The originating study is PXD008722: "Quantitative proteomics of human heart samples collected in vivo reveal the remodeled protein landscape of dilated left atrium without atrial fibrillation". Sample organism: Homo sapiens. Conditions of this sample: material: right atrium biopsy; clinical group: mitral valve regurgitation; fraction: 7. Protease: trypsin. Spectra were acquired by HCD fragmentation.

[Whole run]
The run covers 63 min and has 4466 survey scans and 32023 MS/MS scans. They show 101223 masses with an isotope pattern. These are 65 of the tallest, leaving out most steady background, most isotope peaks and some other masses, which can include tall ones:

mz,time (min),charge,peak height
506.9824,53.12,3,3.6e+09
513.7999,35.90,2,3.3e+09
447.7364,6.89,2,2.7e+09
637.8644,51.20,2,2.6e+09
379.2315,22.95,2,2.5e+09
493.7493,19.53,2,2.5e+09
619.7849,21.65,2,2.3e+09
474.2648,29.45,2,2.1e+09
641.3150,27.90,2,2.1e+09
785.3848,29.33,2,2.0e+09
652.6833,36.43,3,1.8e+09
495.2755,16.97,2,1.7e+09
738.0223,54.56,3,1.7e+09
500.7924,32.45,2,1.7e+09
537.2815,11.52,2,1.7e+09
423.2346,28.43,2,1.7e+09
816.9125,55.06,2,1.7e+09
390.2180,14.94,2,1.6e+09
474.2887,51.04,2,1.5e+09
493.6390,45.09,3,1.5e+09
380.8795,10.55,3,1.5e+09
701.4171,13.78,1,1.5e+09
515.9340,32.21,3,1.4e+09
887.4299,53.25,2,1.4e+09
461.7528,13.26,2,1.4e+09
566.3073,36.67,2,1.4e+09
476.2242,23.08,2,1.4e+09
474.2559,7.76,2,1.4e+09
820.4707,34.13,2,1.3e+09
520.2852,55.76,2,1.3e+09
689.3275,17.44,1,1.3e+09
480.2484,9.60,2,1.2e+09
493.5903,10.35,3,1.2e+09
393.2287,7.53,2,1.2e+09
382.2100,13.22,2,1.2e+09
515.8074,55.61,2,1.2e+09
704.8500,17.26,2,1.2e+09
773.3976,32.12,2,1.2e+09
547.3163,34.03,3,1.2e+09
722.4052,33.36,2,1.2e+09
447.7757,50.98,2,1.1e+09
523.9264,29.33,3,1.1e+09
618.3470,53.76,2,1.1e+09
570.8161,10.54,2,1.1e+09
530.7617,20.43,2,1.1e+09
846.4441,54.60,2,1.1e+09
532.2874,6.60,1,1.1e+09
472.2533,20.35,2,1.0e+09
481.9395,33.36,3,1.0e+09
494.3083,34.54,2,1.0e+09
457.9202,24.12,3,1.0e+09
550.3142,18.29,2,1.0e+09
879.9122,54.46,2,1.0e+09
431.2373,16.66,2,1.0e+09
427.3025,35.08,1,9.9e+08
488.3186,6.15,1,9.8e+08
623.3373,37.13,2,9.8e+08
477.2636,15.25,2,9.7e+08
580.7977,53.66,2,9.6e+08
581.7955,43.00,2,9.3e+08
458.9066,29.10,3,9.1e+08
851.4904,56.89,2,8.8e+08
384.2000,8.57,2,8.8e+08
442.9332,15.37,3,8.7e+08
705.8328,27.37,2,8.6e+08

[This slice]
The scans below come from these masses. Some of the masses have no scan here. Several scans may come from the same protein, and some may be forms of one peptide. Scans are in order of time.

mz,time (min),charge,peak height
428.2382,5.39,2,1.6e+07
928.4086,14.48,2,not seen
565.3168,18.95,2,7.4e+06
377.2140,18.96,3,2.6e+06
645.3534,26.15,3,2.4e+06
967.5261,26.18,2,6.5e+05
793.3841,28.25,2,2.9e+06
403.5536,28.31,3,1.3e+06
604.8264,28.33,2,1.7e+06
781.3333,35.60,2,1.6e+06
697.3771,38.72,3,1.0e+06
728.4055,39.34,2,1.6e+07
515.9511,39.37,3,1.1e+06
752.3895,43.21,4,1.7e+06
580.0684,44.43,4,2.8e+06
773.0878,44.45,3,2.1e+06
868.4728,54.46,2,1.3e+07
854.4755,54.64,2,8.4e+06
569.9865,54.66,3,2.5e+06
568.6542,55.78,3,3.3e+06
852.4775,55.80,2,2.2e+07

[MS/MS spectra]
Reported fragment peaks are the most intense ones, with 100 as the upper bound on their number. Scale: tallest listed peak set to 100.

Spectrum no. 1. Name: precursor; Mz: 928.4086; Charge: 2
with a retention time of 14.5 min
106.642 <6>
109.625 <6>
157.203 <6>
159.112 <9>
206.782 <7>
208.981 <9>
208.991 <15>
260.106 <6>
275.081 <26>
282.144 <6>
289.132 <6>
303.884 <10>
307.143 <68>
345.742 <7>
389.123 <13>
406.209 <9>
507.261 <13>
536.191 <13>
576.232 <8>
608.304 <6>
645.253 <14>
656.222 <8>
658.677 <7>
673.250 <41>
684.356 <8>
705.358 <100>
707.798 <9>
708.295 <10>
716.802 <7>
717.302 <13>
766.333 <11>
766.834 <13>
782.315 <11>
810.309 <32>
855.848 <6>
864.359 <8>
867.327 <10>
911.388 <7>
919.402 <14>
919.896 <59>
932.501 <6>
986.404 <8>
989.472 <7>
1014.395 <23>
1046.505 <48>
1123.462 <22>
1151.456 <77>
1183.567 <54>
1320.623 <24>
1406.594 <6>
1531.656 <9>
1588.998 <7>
Best hit: NC[+57.0215]NFHHGFHPTTVC[+57.0215]K
Confidence in the match: 0.99
Next best: nothing close
From: Mothers against decapentaplegic homolog 5 (SMAD5, Q99717)
Fragment ions:
* 307.14 = y2
* 406.21 = y3
* 507.26 = y4
* 608.30 = y5
* 705.36 = y6
* 1046.51 = y9
* 1183.57 = y10
* 1320.62 = y11
* 275.08 = b2
* 389.12 = b3
* 536.19 = b4
* 673.25 = b5
* 810.31 = b6
* 867.33 = b7
* 1014.40 = b8
* 1151.46 = b9
* 576.23 = b9(2+)
* 289.13 = y2-H2O
* 656.22 = b5-NH3
* 716.80 = b12-H2O(2+)
* 1531.66 = b13-H2O
* 766.33 = b13-H2O(2+)
* 645.25 = a5
* 782.32 = a6
* 986.40 = a8
* 1123.46 = a9
* 919.40 = p-H2O(2+)
* 919.90 = p-NH3(2+)
* 260.11 = VC[+57.0215] internal
* 766.83 = b13-H2O(2+) isotope

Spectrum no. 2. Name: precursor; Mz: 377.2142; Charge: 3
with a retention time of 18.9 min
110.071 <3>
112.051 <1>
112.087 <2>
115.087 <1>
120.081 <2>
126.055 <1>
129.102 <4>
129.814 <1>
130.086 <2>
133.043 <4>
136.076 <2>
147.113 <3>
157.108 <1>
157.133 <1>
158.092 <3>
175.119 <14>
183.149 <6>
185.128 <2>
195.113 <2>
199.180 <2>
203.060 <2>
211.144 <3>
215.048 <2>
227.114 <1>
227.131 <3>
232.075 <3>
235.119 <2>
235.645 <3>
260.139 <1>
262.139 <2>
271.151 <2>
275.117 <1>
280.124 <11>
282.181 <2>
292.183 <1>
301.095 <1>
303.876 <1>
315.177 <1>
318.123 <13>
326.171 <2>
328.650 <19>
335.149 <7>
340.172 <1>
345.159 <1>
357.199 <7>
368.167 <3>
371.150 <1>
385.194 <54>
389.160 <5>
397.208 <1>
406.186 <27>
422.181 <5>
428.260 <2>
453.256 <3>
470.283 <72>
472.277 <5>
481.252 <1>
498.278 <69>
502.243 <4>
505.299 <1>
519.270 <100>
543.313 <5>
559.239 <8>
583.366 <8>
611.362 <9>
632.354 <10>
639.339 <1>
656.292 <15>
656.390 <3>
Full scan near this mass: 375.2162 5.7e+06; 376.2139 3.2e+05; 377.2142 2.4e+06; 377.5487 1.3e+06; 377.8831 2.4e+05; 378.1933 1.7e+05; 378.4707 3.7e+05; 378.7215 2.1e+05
Best hit: RGGNIILAC[+57.0215]R
Confidence in the match: 0.99
Next best: nothing close
From: Retinol dehydrogenase 13 (RDH13, Q8NBN7)
Fragment ions:
* 175.12 = y1
* 335.15 = y2
* 406.19 = y3
* 519.27 = y4
* 260.14 = y4(2+)
* 632.35 = y5
* 271.15 = b3
* 385.19 = b4
* 498.28 = b5
* 611.36 = b6
* 157.11 = y1-H2O
* 158.09 = y1-NH3
* 318.12 = y2-NH3
* 389.16 = y3-NH3
* 502.24 = y4-NH3
* 368.17 = b4-NH3
* 481.25 = b5-NH3
* 357.20 = a4
* 470.28 = a5
* 583.37 = a6
* 157.13 = LA-CO internal
* 185.13 = LA internal
* 232.08 = AC[+57.0215] internal
* 345.16 = LAC[+57.0215] internal
* 112.09 = imm R-NH3
* 133.04 = imm C(cam)

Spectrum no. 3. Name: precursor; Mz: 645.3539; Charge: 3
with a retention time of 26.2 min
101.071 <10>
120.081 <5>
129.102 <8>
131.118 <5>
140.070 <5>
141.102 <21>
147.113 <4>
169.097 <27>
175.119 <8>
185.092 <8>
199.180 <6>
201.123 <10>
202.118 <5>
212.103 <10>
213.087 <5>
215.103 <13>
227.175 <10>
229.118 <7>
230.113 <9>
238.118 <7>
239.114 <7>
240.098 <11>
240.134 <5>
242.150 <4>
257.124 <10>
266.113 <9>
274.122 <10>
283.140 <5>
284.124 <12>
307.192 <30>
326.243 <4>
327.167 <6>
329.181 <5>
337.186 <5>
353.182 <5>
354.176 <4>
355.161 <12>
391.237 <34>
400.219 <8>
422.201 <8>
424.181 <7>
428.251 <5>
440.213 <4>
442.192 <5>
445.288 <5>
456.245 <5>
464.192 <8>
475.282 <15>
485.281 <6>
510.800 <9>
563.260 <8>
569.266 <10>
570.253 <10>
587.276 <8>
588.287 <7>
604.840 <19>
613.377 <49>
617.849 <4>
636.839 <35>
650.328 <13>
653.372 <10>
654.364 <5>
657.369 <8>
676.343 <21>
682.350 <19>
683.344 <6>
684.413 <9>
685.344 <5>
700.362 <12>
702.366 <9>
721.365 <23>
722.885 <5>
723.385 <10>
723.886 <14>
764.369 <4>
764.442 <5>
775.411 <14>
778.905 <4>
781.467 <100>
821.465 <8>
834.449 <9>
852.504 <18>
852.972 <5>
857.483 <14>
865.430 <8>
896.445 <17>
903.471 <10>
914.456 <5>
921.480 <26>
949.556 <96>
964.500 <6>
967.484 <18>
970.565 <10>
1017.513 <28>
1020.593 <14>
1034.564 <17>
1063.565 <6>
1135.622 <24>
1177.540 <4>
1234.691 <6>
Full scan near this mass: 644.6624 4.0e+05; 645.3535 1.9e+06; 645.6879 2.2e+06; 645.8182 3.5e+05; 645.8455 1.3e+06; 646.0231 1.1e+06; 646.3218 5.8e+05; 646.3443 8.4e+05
Best hit: QTAASAGLVDAPAPAPAAARK
Confidence in the match: 0.99
Next best: nothing close
From: Synapsin-2 (SYN2, Q92777)
Fragment ions:
* 147.11 = y1
* 445.29 = y4
* 613.38 = y6
* 307.19 = y6(2+)
* 684.41 = y7
* 781.47 = y8
* 391.24 = y8(2+)
* 852.50 = y9
* 949.56 = y10
* 475.28 = y10(2+)
* 1020.59 = y11
* 510.80 = y11(2+)
* 1135.62 = y12
* 1234.69 = y13
* 617.85 = y13(2+)
* 852.97 = y19(2+)
* 230.11 = b2
* 587.28 = b7
* 700.36 = b8
* 914.46 = b10
* 129.10 = y1-H2O
* 764.44 = y8-NH3
* 212.10 = b2-H2O
* 213.09 = b2-NH3
* 283.14 = b3-H2O
* 284.12 = b3-NH3
* 354.18 = b4-H2O
* 355.16 = b4-NH3
* 442.19 = b5-NH3
* 569.27 = b7-H2O
* 570.25 = b7-NH3
* 682.35 = b8-H2O
* 896.45 = b10-H2O
* 967.48 = b11-H2O
* 101.07 = a1
* 202.12 = a2
* 141.10 = AP-CO internal
* 169.10 = AP internal
* 215.10 = VD internal
* 240.13 = APA internal
* 242.15 = AGL internal
* 329.18 = SAGL internal
* 337.19 = APAP internal
Probably co-isolated: IC[+57.0215]NQVLVC[+57.0215]ER, 2+, precursor 645.82. Ions: y1 175.12, b2 274.12, y3 464.19, y4 563.26, y5 676.34, y6 775.41, y7 903.47, y8 1017.51, y9 1177.54

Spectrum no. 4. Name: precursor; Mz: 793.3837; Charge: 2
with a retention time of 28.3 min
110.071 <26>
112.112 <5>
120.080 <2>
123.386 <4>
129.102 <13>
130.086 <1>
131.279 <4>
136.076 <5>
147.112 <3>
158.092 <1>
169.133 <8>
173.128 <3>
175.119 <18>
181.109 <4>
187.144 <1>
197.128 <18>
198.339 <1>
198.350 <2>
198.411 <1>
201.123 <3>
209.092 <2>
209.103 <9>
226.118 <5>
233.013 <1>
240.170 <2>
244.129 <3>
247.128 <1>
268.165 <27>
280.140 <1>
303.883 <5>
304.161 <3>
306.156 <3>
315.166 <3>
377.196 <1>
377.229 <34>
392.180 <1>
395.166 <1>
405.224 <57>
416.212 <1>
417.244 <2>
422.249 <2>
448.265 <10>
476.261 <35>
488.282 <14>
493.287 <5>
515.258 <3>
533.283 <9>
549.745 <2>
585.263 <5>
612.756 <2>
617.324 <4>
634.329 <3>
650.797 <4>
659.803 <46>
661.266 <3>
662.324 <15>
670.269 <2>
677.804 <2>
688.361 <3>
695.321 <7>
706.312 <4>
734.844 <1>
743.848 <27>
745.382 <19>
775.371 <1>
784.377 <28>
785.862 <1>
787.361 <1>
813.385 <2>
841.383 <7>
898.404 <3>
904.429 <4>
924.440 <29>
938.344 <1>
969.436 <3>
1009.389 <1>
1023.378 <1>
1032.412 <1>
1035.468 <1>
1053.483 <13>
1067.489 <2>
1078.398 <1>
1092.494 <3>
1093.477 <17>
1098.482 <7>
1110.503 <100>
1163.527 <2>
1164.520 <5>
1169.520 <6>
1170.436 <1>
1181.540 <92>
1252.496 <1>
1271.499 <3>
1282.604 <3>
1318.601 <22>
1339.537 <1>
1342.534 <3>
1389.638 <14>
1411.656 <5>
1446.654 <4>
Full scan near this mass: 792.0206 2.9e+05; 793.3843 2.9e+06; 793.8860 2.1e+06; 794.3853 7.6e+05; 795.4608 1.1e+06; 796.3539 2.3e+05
Best hit: unidentified

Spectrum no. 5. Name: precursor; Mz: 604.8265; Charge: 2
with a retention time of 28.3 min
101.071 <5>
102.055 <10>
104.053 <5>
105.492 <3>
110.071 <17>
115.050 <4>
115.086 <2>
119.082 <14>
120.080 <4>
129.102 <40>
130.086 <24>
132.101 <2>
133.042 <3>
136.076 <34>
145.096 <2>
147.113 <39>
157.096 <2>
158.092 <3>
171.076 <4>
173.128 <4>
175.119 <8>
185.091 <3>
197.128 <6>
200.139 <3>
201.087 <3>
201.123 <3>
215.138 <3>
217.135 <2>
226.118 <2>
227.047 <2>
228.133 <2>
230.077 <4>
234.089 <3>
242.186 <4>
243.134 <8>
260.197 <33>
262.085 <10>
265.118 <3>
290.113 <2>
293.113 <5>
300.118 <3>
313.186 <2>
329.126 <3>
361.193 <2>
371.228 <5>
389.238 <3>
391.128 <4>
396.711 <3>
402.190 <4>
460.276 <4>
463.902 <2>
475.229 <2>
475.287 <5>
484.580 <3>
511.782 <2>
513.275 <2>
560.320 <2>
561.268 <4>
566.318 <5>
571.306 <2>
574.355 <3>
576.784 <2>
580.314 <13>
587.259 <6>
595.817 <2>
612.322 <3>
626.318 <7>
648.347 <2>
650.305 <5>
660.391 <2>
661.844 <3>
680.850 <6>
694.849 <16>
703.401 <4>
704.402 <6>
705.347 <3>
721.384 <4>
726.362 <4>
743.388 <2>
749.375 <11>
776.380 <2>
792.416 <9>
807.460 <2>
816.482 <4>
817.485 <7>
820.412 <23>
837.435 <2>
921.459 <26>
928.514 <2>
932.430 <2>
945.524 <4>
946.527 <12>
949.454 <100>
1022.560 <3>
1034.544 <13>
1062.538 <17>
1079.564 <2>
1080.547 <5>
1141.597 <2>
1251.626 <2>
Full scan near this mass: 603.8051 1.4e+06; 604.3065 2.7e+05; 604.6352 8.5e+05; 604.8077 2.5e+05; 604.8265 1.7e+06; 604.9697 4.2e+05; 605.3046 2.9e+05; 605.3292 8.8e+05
Best hit: MNRFTVAELK
Confidence in the match: 0.99
Next best: nothing close
From: Splicing factor 3B subunit 2 (SF3B2, Q13435)
Fragment ions:
* 147.11 = y1
* 260.20 = y2
* 389.24 = y3
* 460.28 = y4
* 660.39 = y6
* 807.46 = y7
* 402.19 = b3
* 650.31 = b5
* 749.38 = b6
* 820.41 = b7
* 949.45 = b8
* 475.23 = b8(2+)
* 1062.54 = b9
* 129.10 = y1-H2O
* 130.09 = y1-NH3
* 242.19 = y2-H2O
* 371.23 = y3-H2O
* 946.53 = y8-NH3
* 932.43 = b8-NH3
* 721.38 = a6
* 792.42 = a7
* 921.46 = a8
* 1034.54 = a9
* 595.82 = p-H2O(2+)
* 173.13 = TV-CO internal
* 201.09 = AE internal
* 201.12 = TV internal
* 215.14 = EL-CO internal
* 243.13 = EL internal
* 102.06 = imm E
* 104.05 = imm M
* 120.08 = imm F
Probably co-isolated: GGDPSKEPERVVHYEI, 3+, precursor 604.64. Ions: b2 115.05, y1 132.10, b3 230.08, y4 561.27, y9 1141.60, b12 1251.63

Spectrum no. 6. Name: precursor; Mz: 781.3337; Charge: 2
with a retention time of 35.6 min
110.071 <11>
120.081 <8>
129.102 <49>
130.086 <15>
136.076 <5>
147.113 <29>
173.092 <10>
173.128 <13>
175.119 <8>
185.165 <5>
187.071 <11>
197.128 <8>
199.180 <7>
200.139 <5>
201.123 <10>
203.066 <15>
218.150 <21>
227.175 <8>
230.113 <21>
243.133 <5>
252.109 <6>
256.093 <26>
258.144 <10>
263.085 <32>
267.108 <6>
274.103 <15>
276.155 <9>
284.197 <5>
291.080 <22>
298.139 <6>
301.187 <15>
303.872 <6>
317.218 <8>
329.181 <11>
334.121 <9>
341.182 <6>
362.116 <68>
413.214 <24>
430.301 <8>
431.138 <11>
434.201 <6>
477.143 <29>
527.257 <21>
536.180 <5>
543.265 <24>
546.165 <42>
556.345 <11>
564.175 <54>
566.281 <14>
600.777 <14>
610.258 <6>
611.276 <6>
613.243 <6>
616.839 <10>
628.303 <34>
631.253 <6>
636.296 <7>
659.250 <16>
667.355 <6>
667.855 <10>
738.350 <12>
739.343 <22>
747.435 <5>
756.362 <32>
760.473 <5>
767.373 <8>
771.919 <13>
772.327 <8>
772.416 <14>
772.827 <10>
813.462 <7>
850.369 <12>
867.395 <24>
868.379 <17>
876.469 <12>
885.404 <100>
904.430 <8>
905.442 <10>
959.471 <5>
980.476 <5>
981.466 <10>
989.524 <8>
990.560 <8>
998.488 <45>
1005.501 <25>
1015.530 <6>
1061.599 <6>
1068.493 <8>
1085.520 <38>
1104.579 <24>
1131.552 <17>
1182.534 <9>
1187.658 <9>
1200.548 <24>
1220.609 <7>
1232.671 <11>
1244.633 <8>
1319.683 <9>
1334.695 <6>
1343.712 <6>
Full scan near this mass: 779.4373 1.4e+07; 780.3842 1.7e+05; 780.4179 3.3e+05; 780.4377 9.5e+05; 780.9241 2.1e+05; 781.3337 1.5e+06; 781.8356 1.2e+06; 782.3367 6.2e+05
Best hit: C[+39.9949]FADSLEQTNHEK
Confidence in the match: 0.75
Next best: something else (confidence 0.25)
From: Reticulon-4 (RTN4, Q9NQC3), if the peptide is right
Fragment ions:
* 147.11 = y1
* 276.16 = y2
* 413.21 = y3
* 527.26 = y4
* 628.30 = y5
* 756.36 = y6
* 885.40 = y7
* 998.49 = y8
* 1085.52 = y9
* 543.27 = y9(2+)
* 1200.55 = y10
* 600.78 = y10(2+)
* 636.30 = y11(2+)
* 291.08 = b2
* 362.12 = b3
* 477.14 = b4
* 564.18 = b5
* 129.10 = y1-H2O
* 130.09 = y1-NH3
* 258.14 = y2-H2O
* 611.28 = y5-NH3
* 738.35 = y6-H2O
* 739.34 = y6-NH3
* 867.40 = y7-H2O
* 868.38 = y7-NH3
* 434.20 = y7-H2O(2+)
* 980.48 = y8-H2O
* 981.47 = y8-NH3
* 1068.49 = y9-NH3
* 1182.53 = y10-H2O
* 546.17 = b5-H2O
* 659.25 = b6-H2O
* 263.09 = a2
* 334.12 = a3
* 536.18 = a5
* 772.33 = p-H2O(2+)
* 173.13 = SL-CO internal
* 187.07 = AD internal
* 201.12 = SL internal
* 203.07 = DS internal
* 230.11 = QT internal
* 243.13 = LE internal
* 252.11 = NH internal
* 256.09 = ADS-H2O internal
* 267.11 = HE internal
* 274.10 = ADS internal
* 110.07 = imm H
* 120.08 = imm F
* 772.83 = p-H2O(2+) isotope

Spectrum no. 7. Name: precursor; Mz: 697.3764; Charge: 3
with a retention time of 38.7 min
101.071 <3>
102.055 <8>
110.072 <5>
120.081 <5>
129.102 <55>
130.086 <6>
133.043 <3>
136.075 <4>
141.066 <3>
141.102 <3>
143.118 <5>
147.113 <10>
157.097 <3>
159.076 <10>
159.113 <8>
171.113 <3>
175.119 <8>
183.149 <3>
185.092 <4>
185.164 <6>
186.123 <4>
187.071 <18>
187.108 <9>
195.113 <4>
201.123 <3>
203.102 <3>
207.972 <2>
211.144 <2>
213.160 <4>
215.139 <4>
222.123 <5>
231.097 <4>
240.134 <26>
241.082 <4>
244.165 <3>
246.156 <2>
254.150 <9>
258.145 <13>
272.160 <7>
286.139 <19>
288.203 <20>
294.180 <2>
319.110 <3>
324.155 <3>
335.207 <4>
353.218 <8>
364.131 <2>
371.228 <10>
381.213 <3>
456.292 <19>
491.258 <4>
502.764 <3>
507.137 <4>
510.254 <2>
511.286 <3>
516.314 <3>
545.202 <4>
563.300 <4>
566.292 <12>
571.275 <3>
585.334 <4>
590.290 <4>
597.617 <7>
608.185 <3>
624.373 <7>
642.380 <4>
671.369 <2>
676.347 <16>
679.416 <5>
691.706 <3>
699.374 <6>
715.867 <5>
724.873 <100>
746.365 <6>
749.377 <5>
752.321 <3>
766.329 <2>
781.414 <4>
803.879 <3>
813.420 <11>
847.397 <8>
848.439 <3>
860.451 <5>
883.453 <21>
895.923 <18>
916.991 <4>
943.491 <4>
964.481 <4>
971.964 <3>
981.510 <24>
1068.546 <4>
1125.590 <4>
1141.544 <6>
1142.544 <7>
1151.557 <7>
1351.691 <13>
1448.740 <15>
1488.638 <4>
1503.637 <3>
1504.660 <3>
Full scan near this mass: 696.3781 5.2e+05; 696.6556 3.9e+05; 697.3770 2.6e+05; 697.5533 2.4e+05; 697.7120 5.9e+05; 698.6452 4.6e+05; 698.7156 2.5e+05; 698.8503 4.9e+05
Best hit: EKLSALPPEGGKPYLESFK
Confidence in the match: 0.99
Next best: nothing close
From: Reticulon-4 (RTN4, Q9NQC3)
Fragment ions:
* 147.11 = y1
* 294.18 = y2
* 381.21 = y3
* 510.25 = y4
* 883.45 = y7
* 1125.59 = y10
* 563.30 = y10(2+)
* 1351.69 = y12
* 676.35 = y12(2+)
* 1448.74 = y13
* 724.87 = y13(2+)
* 781.41 = y14(2+)
* 860.45 = y16(2+)
* 916.99 = y17(2+)
* 258.15 = b2
* 371.23 = b3
* 642.38 = b6
* 129.10 = y1-H2O
* 130.09 = y1-NH3
* 715.87 = y13-H2O(2+)
* 240.13 = b2-H2O
* 353.22 = b3-H2O
* 511.29 = b5-H2O
* 624.37 = b6-H2O
* 102.06 = a1
* 691.71 = p-NH3(3+)
* 254.15 = LSA-H2O internal
* 272.16 = LSA internal
* 324.16 = PPE internal
* 566.29 = PPEGGK internal
* 120.08 = imm F
* 136.08 = imm Y

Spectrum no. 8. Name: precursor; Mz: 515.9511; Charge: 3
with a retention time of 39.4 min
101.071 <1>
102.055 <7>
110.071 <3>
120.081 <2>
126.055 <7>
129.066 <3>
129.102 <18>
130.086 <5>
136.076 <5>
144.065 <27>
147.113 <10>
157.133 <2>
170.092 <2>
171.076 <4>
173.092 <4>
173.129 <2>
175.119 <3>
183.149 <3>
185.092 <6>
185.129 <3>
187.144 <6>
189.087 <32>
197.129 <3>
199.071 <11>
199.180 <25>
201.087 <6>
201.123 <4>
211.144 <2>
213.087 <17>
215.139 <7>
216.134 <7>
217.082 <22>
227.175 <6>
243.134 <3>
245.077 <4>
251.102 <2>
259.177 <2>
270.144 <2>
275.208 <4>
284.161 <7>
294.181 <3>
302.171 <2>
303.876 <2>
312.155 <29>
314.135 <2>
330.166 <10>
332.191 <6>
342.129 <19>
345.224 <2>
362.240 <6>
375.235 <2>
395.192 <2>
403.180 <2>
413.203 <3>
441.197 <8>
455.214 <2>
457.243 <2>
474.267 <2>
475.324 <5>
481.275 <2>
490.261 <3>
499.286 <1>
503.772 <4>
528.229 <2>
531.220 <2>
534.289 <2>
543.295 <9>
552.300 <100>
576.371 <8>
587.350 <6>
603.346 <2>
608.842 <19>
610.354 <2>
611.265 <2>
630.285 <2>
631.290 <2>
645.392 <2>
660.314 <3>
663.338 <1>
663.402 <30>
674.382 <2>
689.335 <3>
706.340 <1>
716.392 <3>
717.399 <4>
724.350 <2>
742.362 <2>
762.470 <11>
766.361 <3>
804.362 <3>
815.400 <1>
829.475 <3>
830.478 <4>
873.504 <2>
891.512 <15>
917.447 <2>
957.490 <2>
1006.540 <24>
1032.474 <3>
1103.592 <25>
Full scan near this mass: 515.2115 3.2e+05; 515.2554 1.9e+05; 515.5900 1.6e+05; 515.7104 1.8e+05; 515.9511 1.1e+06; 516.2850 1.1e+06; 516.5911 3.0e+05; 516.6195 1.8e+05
Best hit: DTLLPDEVSTLSKK
Confidence in the match: 0.99
Next best: nothing close
From: Reticulon-4 (RTN4, Q9NQC3)
Fragment ions:
* 147.11 = y1
* 275.21 = y2
* 362.24 = y3
* 475.32 = y4
* 576.37 = y5
* 663.40 = y6
* 762.47 = y7
* 891.51 = y8
* 1006.54 = y9
* 503.77 = y9(2+)
* 1103.59 = y10
* 552.30 = y10(2+)
* 608.84 = y11(2+)
* 217.08 = b2
* 330.17 = b3
* 129.10 = y1-H2O
* 130.09 = y1-NH3
* 645.39 = y6-H2O
* 873.50 = y8-H2O
* 543.30 = y10-H2O(2+)
* 199.07 = b2-H2O
* 312.16 = b3-H2O
* 766.36 = b7-H2O
* 189.09 = a2
* 302.17 = a3
* 173.13 = LS-CO internal
* 183.15 = LP-CO internal
* 185.09 = PD-CO internal
* 187.14 = TL-CO internal
* 197.13 = TL-H2O internal
* 199.18 = LL-CO internal
* 201.12 = LS internal
* 211.14 = LP internal
* 213.09 = PD internal
* 215.14 = TL internal
* 216.13 = SK internal
* 227.18 = LL internal
* 245.08 = DE internal
* 342.13 = PDE internal
* 441.20 = PDEV internal
* 455.21 = LPDE internal
* 528.23 = PDEVS internal
* 102.06 = imm E
Probably co-isolated: VNKVMVAEALDISR, 3+, precursor 515.62. Ions: y1 175.12, y3 375.24, y4 490.26, y5 603.35, y6 674.38

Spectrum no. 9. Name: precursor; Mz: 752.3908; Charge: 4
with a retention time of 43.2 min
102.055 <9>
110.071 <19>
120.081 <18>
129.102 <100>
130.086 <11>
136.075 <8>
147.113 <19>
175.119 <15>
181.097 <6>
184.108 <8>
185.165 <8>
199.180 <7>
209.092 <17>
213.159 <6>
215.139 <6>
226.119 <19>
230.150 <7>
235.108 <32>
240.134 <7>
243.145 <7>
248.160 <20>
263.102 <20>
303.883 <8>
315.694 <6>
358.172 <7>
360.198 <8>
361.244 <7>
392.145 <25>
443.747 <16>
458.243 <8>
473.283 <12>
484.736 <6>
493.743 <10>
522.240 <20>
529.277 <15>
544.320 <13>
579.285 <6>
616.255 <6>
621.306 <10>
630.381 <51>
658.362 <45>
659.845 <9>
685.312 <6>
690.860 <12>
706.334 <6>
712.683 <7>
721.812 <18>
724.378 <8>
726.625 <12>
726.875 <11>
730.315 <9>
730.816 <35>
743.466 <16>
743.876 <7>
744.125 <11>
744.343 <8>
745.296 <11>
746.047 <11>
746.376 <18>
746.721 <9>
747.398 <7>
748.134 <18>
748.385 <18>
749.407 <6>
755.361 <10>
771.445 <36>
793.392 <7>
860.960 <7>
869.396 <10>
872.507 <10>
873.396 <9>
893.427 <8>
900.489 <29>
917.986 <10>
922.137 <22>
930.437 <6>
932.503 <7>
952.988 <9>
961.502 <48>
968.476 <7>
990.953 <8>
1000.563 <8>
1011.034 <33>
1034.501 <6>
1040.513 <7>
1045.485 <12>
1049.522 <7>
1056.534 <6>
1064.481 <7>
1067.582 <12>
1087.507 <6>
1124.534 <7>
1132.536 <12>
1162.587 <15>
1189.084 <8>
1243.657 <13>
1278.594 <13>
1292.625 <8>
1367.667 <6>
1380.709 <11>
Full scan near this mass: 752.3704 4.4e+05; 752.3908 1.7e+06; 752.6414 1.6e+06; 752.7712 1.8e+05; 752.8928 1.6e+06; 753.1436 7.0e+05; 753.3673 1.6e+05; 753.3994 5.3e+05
Best hit: NKDEEEKLVSNNILHN[+0.9840]QQELPTALTK
Confidence in the match: 0.65
Next best: NKDEEEKLVSNNILHNQ[+0.9840]QELPTALTK (confidence 0.30)
These differ only in where the modification sits.
From: Reticulon-4 (RTN4, Q9NQC3)
Fragment ions, taking the likeliest candidate:
* 147.11 = y1
* 248.16 = y2
* 361.24 = y3
* 630.38 = y6
* 315.69 = y6(2+)
* 743.47 = y7
* 872.51 = y8
* 1000.56 = y9
* 1243.66 = y11
* 1380.71 = y12
* 690.86 = y12(2+)
* 747.40 = y13(2+)
* 860.96 = y15(2+)
* 917.99 = y16(2+)
* 961.50 = y17(2+)
* 1011.03 = y18(2+)
* 1067.58 = y19(2+)
* 922.14 = y24(3+)
* 243.15 = b2
* 358.17 = b3
* 616.26 = b5
* 745.30 = b6
* 873.40 = b7
* 493.74 = b8(2+)
* 1132.54 = b19(2+)
* 755.36 = b19(3+)
* 1189.08 = b20(2+)
* 129.10 = y1-H2O
* 130.09 = y1-NH3
* 230.15 = y2-H2O
* 952.99 = y17-NH3(2+)
* 226.12 = b2-NH3
* 235.11 = b4-H2O(2+)
* 968.48 = b8-H2O
* 484.74 = b8-H2O(2+)
* 748.13 = p-NH3(4+)
* 102.06 = imm E
* 110.07 = imm H
* 748.39 = p-NH3(4+) isotope

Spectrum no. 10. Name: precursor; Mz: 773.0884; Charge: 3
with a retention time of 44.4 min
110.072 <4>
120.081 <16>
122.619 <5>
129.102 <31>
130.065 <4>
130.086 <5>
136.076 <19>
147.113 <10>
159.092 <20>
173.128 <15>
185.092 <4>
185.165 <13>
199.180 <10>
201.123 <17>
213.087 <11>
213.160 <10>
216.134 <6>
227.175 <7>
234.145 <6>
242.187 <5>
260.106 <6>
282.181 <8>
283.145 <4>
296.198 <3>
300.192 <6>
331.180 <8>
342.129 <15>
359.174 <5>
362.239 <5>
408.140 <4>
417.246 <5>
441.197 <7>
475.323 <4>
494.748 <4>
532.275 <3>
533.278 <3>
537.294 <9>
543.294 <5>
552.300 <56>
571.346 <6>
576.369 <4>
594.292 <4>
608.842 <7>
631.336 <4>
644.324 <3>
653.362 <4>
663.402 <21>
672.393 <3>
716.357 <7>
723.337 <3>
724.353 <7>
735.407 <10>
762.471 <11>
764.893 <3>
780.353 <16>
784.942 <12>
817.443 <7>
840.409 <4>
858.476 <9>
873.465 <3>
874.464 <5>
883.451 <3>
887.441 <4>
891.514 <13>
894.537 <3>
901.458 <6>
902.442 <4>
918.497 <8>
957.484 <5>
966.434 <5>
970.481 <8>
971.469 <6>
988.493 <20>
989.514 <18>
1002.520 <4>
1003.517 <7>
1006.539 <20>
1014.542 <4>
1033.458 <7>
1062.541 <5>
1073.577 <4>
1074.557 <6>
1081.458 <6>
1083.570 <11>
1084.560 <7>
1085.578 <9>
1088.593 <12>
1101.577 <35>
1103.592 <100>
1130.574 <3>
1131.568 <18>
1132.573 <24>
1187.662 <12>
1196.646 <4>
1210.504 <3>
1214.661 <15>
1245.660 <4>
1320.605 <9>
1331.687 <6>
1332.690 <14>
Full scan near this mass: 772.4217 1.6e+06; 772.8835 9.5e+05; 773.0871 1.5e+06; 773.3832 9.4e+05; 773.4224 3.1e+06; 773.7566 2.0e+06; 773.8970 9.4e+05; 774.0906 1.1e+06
Against scan 8, the neutral mass is about 771.41 Da heavier. The peaks in common include scan 8's y5, y6, y7, y8, y9, y10, y10(2+) and y11(2+). Moved by the same mass: that scan's b2 to 988.49 (b9 here), b3 to 1101.58 (b10 here).
Best hit: LSLDNTKDTLLPDEVSTLSKK
Confidence in the match: 0.98
Next best: nothing close
From: Reticulon-4 (RTN4, Q9NQC3)
Fragment ions:
* 147.11 = y1
* 362.24 = y3
* 475.32 = y4
* 576.37 = y5
* 663.40 = y6
* 762.47 = y7
* 891.51 = y8
* 1006.54 = y9
* 1103.59 = y10
* 552.30 = y10(2+)
* 608.84 = y11(2+)
* 1002.52 = y18(2+)
* 201.12 = b2
* 644.32 = b6
* 887.44 = b8
* 988.49 = b9
* 494.75 = b9(2+)
* 1101.58 = b10
* 1214.66 = b11
* 129.10 = y1-H2O
* 130.09 = y1-NH3
* 989.51 = y9-NH3
* 1085.58 = y10-H2O
* 543.29 = y10-H2O(2+)
* 296.20 = b3-H2O
* 970.48 = b9-H2O
* 971.47 = b9-NH3
* 1083.57 = b10-H2O
* 1196.65 = b11-H2O
* 173.13 = a2
* 1073.58 = a10
* 185.09 = PD-CO internal
* 199.18 = LL-CO internal
* 213.09 = PD internal
* 216.13 = SK internal
* 227.18 = LL internal
* 342.13 = PDE internal
* 441.20 = PDEV internal

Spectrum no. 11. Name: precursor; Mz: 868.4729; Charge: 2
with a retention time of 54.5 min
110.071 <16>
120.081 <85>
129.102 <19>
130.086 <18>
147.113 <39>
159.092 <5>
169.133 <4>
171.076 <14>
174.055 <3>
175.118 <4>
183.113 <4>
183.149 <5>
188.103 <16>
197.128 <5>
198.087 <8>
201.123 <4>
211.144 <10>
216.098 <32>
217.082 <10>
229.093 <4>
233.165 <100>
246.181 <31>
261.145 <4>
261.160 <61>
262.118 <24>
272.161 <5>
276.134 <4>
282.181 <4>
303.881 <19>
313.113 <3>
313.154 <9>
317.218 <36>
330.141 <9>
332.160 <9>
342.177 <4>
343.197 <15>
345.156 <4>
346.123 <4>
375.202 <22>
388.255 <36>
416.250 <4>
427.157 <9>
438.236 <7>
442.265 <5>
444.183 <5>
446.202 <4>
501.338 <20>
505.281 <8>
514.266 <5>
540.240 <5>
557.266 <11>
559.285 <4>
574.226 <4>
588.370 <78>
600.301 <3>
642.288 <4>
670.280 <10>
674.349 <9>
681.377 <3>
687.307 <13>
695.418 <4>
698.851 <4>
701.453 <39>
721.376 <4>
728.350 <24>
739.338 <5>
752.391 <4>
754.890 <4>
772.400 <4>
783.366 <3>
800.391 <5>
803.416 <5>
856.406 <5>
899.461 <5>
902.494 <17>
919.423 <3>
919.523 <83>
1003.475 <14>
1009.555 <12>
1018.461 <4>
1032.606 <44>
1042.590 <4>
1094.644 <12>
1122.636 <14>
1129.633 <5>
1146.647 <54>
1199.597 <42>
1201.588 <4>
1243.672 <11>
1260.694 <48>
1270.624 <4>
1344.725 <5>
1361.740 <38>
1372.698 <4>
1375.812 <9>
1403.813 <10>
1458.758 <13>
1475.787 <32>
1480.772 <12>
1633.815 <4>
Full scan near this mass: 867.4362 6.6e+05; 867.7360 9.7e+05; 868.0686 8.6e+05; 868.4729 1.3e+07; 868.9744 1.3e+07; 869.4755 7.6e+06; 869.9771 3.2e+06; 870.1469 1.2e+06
Best hit: IFNTNNLW[+31.9898]ISLAAVK
Confidence in the match: 0.90
Next best: nothing close
From: UTP--glucose-1-phosphate uridylyltransferase (UGP2, Q16851)
Fragment ions:
* 147.11 = y1
* 246.18 = y2
* 317.22 = y3
* 388.26 = y4
* 501.34 = y5
* 588.37 = y6
* 701.45 = y7
* 919.52 = y8
* 1032.61 = y9
* 1146.65 = y10
* 1260.69 = y11
* 1361.74 = y12
* 681.38 = y12(2+)
* 1475.79 = y13
* 261.16 = b2
* 375.20 = b3
* 129.10 = y1-H2O
* 130.09 = y1-NH3
* 902.49 = y8-NH3
* 1129.63 = y10-NH3
* 1243.67 = y11-NH3
* 1344.73 = y12-NH3
* 1458.76 = y13-NH3
* 803.42 = y14-NH3(2+)
* 687.31 = b6-NH3
* 800.39 = b7-NH3
* 1018.46 = b8-NH3
* 233.17 = a2
* 183.11 = IS-H2O internal
* 188.10 = NT-CO internal
* 198.09 = NT-H2O internal
* 201.12 = IS internal
* 216.10 = NT internal
* 229.09 = NN internal
* 262.12 = FN internal
* 272.16 = SLA internal
* 330.14 = NTN internal
* 332.16 = LW[+31.9898] internal
* 342.18 = NNL internal
* 343.20 = SLAA internal
* 444.18 = NTNN internal
* 446.20 = NLW[+31.9898] internal
* 559.29 = NLW[+31.9898]I internal
* 120.08 = imm F
* 159.09 = imm W

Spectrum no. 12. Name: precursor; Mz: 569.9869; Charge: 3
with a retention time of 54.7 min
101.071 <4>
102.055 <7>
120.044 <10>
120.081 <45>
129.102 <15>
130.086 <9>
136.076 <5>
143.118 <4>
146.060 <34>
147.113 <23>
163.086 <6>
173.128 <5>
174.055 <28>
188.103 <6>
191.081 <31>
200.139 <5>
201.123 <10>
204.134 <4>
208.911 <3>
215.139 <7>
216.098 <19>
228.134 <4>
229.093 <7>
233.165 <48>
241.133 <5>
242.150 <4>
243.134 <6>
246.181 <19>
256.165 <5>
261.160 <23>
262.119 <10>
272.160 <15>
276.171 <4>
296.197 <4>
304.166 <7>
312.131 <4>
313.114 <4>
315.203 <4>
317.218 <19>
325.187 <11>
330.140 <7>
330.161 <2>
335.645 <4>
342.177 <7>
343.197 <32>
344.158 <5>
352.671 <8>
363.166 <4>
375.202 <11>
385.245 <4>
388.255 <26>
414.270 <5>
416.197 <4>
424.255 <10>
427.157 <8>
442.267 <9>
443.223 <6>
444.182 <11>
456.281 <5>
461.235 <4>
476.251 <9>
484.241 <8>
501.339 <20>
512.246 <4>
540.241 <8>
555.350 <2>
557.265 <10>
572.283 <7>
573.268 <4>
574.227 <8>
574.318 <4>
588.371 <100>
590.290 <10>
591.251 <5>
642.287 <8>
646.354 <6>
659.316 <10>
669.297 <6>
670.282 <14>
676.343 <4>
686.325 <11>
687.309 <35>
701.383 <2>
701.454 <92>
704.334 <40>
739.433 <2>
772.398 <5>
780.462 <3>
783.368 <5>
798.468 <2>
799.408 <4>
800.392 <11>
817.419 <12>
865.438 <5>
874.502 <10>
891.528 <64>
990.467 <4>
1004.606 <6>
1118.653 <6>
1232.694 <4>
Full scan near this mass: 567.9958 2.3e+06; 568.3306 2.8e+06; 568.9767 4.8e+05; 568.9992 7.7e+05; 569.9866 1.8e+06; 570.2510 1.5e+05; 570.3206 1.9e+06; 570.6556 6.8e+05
Compared with scan 11, the neutral mass is about 27.99 Da lighter. The peaks in common include scan 11's b3, y1, y2, y3, y4, y5, y6 and y7. Moved by the same mass: that scan's y8 to 891.53, y9 to 1004.61, y10 to 1118.65, y11 to 1232.69.
Best hit: IFNTNNLW[+3.9949]ISLAAVK
Confidence in the match: 0.90
Next best: nothing close
From: UTP--glucose-1-phosphate uridylyltransferase (UGP2, Q16851)
Fragment ions:
* 147.11 = y1
* 246.18 = y2
* 317.22 = y3
* 388.26 = y4
* 501.34 = y5
* 588.37 = y6
* 701.45 = y7
* 891.53 = y8
* 1004.61 = y9
* 1118.65 = y10
* 1232.69 = y11
* 261.16 = b2
* 375.20 = b3
* 476.25 = b4
* 590.29 = b5
* 704.33 = b6
* 817.42 = b7
* 129.10 = y1-H2O
* 130.09 = y1-NH3
* 874.50 = y8-NH3
* 572.28 = b5-H2O
* 573.27 = b5-NH3
* 686.33 = b6-H2O
* 687.31 = b6-NH3
* 799.41 = b7-H2O
* 800.39 = b7-NH3
* 990.47 = b8-NH3
* 233.17 = a2
* 676.34 = a6
* 173.13 = IS-CO internal
* 188.10 = NT-CO internal
* 200.14 = NL-CO internal
* 201.12 = IS internal
* 216.10 = NT internal
* 228.13 = NL internal
* 229.09 = NN internal
* 242.15 = AAV internal
* 256.17 = LAA internal
* 262.12 = FN internal
* 272.16 = SLA internal
* 276.17 = LW[+3.9949]-CO internal
* 304.17 = LW[+3.9949] internal
* 312.13 = NTN-H2O internal
* 330.14 = NTN internal
* 342.18 = NNL internal
* 343.20 = SLAA internal
* 363.17 = FNT internal
* 385.25 = ISLA internal
* 443.22 = TNNL internal
* 444.18 = NTNN internal
* 120.08 = imm F

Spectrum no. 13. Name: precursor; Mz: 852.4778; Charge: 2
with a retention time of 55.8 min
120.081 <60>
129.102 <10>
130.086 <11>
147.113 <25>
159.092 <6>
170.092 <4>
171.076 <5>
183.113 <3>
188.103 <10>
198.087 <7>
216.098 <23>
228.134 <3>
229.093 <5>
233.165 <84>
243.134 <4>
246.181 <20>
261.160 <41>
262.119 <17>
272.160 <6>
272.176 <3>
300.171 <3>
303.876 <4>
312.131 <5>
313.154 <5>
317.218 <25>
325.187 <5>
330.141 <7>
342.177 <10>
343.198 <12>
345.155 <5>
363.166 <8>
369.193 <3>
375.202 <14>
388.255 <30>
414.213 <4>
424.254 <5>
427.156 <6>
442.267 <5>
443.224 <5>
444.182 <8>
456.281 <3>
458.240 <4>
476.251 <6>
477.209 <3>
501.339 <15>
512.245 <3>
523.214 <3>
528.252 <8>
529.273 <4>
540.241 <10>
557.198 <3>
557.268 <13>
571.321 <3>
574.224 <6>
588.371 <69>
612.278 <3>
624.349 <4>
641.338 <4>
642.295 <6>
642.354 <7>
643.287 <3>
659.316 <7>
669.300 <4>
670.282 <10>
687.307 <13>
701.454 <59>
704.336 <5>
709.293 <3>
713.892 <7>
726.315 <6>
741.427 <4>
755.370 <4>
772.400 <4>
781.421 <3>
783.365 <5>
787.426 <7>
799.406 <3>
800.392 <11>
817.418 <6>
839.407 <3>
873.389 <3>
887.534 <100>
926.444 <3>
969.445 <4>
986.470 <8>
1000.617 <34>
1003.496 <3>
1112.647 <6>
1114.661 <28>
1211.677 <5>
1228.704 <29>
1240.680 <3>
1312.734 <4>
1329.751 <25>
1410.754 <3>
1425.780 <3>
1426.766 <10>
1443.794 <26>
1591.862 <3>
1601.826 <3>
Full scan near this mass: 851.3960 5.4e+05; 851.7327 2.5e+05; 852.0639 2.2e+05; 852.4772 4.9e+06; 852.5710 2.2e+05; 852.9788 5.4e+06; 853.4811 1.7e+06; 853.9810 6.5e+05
Relative to scan 12, the neutral mass is about 4.00 Da lighter. Shared peaks include scan 12's b7, y1, y2, y3, y4, y5, y6 and y7. Shifted by that mass: that scan's y8 to 887.53, y9 to 1000.62, y10 to 1114.66, y11 to 1228.70.
Best hit: IFNTNNLWISLAAVK
Confidence in the match: 0.99
Next best: nothing close
From: UTP--glucose-1-phosphate uridylyltransferase (UGP2, Q16851)
Fragment ions:
* 147.11 = y1
* 246.18 = y2
* 317.22 = y3
* 388.26 = y4
* 501.34 = y5
* 588.37 = y6
* 701.45 = y7
* 887.53 = y8
* 1000.62 = y9
* 1114.66 = y10
* 1228.70 = y11
* 1329.75 = y12
* 1443.79 = y13
* 261.16 = b2
* 375.20 = b3
* 476.25 = b4
* 704.34 = b6
* 817.42 = b7
* 1003.50 = b8
* 129.10 = y1-H2O
* 130.09 = y1-NH3
* 1211.68 = y11-NH3
* 1312.73 = y12-NH3
* 1425.78 = y13-H2O
* 1426.77 = y13-NH3
* 713.89 = y13-NH3(2+)
* 787.43 = y14-NH3(2+)
* 458.24 = b4-H2O
* 687.31 = b6-NH3
* 799.41 = b7-H2O
* 800.39 = b7-NH3
* 986.47 = b8-NH3
* 233.17 = a2
* 188.10 = NT-CO internal
* 198.09 = NT-H2O internal
* 216.10 = NT internal
* 228.13 = NL internal
* 229.09 = NN internal
* 262.12 = FN internal
* 272.16 = SLA internal
* 272.18 = LW-CO internal
* 300.17 = LW internal
* 312.13 = NTN-H2O internal
* 330.14 = NTN internal
* 342.18 = NNL internal
* 343.20 = SLAA internal
* 345.16 = FNT-H2O internal
* 363.17 = FNT internal
* 414.21 = NLW internal
* 443.22 = TNNL internal
* 444.18 = NTNN internal
* 477.21 = FNTN internal
* 528.25 = NNLW internal
* 120.08 = imm F
* 159.09 = imm W

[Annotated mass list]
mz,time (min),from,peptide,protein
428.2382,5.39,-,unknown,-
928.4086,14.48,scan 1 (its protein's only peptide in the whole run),NC[+57.0215]NFHHGFHPTTVC[+57.0215]K,SMAD5 (rests on one peptide)
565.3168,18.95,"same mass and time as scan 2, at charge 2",RGGNIILAC[+57.0215]R,RDH13
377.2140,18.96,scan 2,RGGNIILAC[+57.0215]R,RDH13
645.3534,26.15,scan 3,QTAASAGLVDAPAPAPAAARK,SYN2
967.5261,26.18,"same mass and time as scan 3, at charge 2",QTAASAGLVDAPAPAPAAARK,SYN2
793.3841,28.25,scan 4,unknown,-
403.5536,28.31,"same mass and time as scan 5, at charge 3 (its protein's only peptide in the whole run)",MNRFTVAELK,SF3B2 (rests on one peptide)
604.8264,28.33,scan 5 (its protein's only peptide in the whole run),MNRFTVAELK,SF3B2 (rests on one peptide)
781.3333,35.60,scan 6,C[+39.9949]FADSLEQTNHEK (uncertain),"RTN4, if the peptide is right"
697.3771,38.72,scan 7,EKLSALPPEGGKPYLESFK,RTN4
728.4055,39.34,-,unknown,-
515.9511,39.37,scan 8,DTLLPDEVSTLSKK,RTN4
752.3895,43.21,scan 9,NKDEEEKLVSNNILHN[+0.9840]QQELPTALTK (site uncertain),RTN4
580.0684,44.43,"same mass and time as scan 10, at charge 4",LSLDNTKDTLLPDEVSTLSKK,RTN4
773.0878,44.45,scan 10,LSLDNTKDTLLPDEVSTLSKK,RTN4
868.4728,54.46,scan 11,IFNTNNLW[+31.9898]ISLAAVK,UGP2
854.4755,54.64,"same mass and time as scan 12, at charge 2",IFNTNNLW[+3.9949]ISLAAVK,UGP2
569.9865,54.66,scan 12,IFNTNNLW[+3.9949]ISLAAVK,UGP2
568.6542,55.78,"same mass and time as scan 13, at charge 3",IFNTNNLWISLAAVK,UGP2
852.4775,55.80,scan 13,IFNTNNLWISLAAVK,UGP2

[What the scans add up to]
- Scans 7, 8, 9 and 10: 4 peptides of Reticulon-4 (RTN4, Q9NQC3). These scans cover residues 327-352 and 786-825 of its 1192 residues. Scan 6 may belong here too.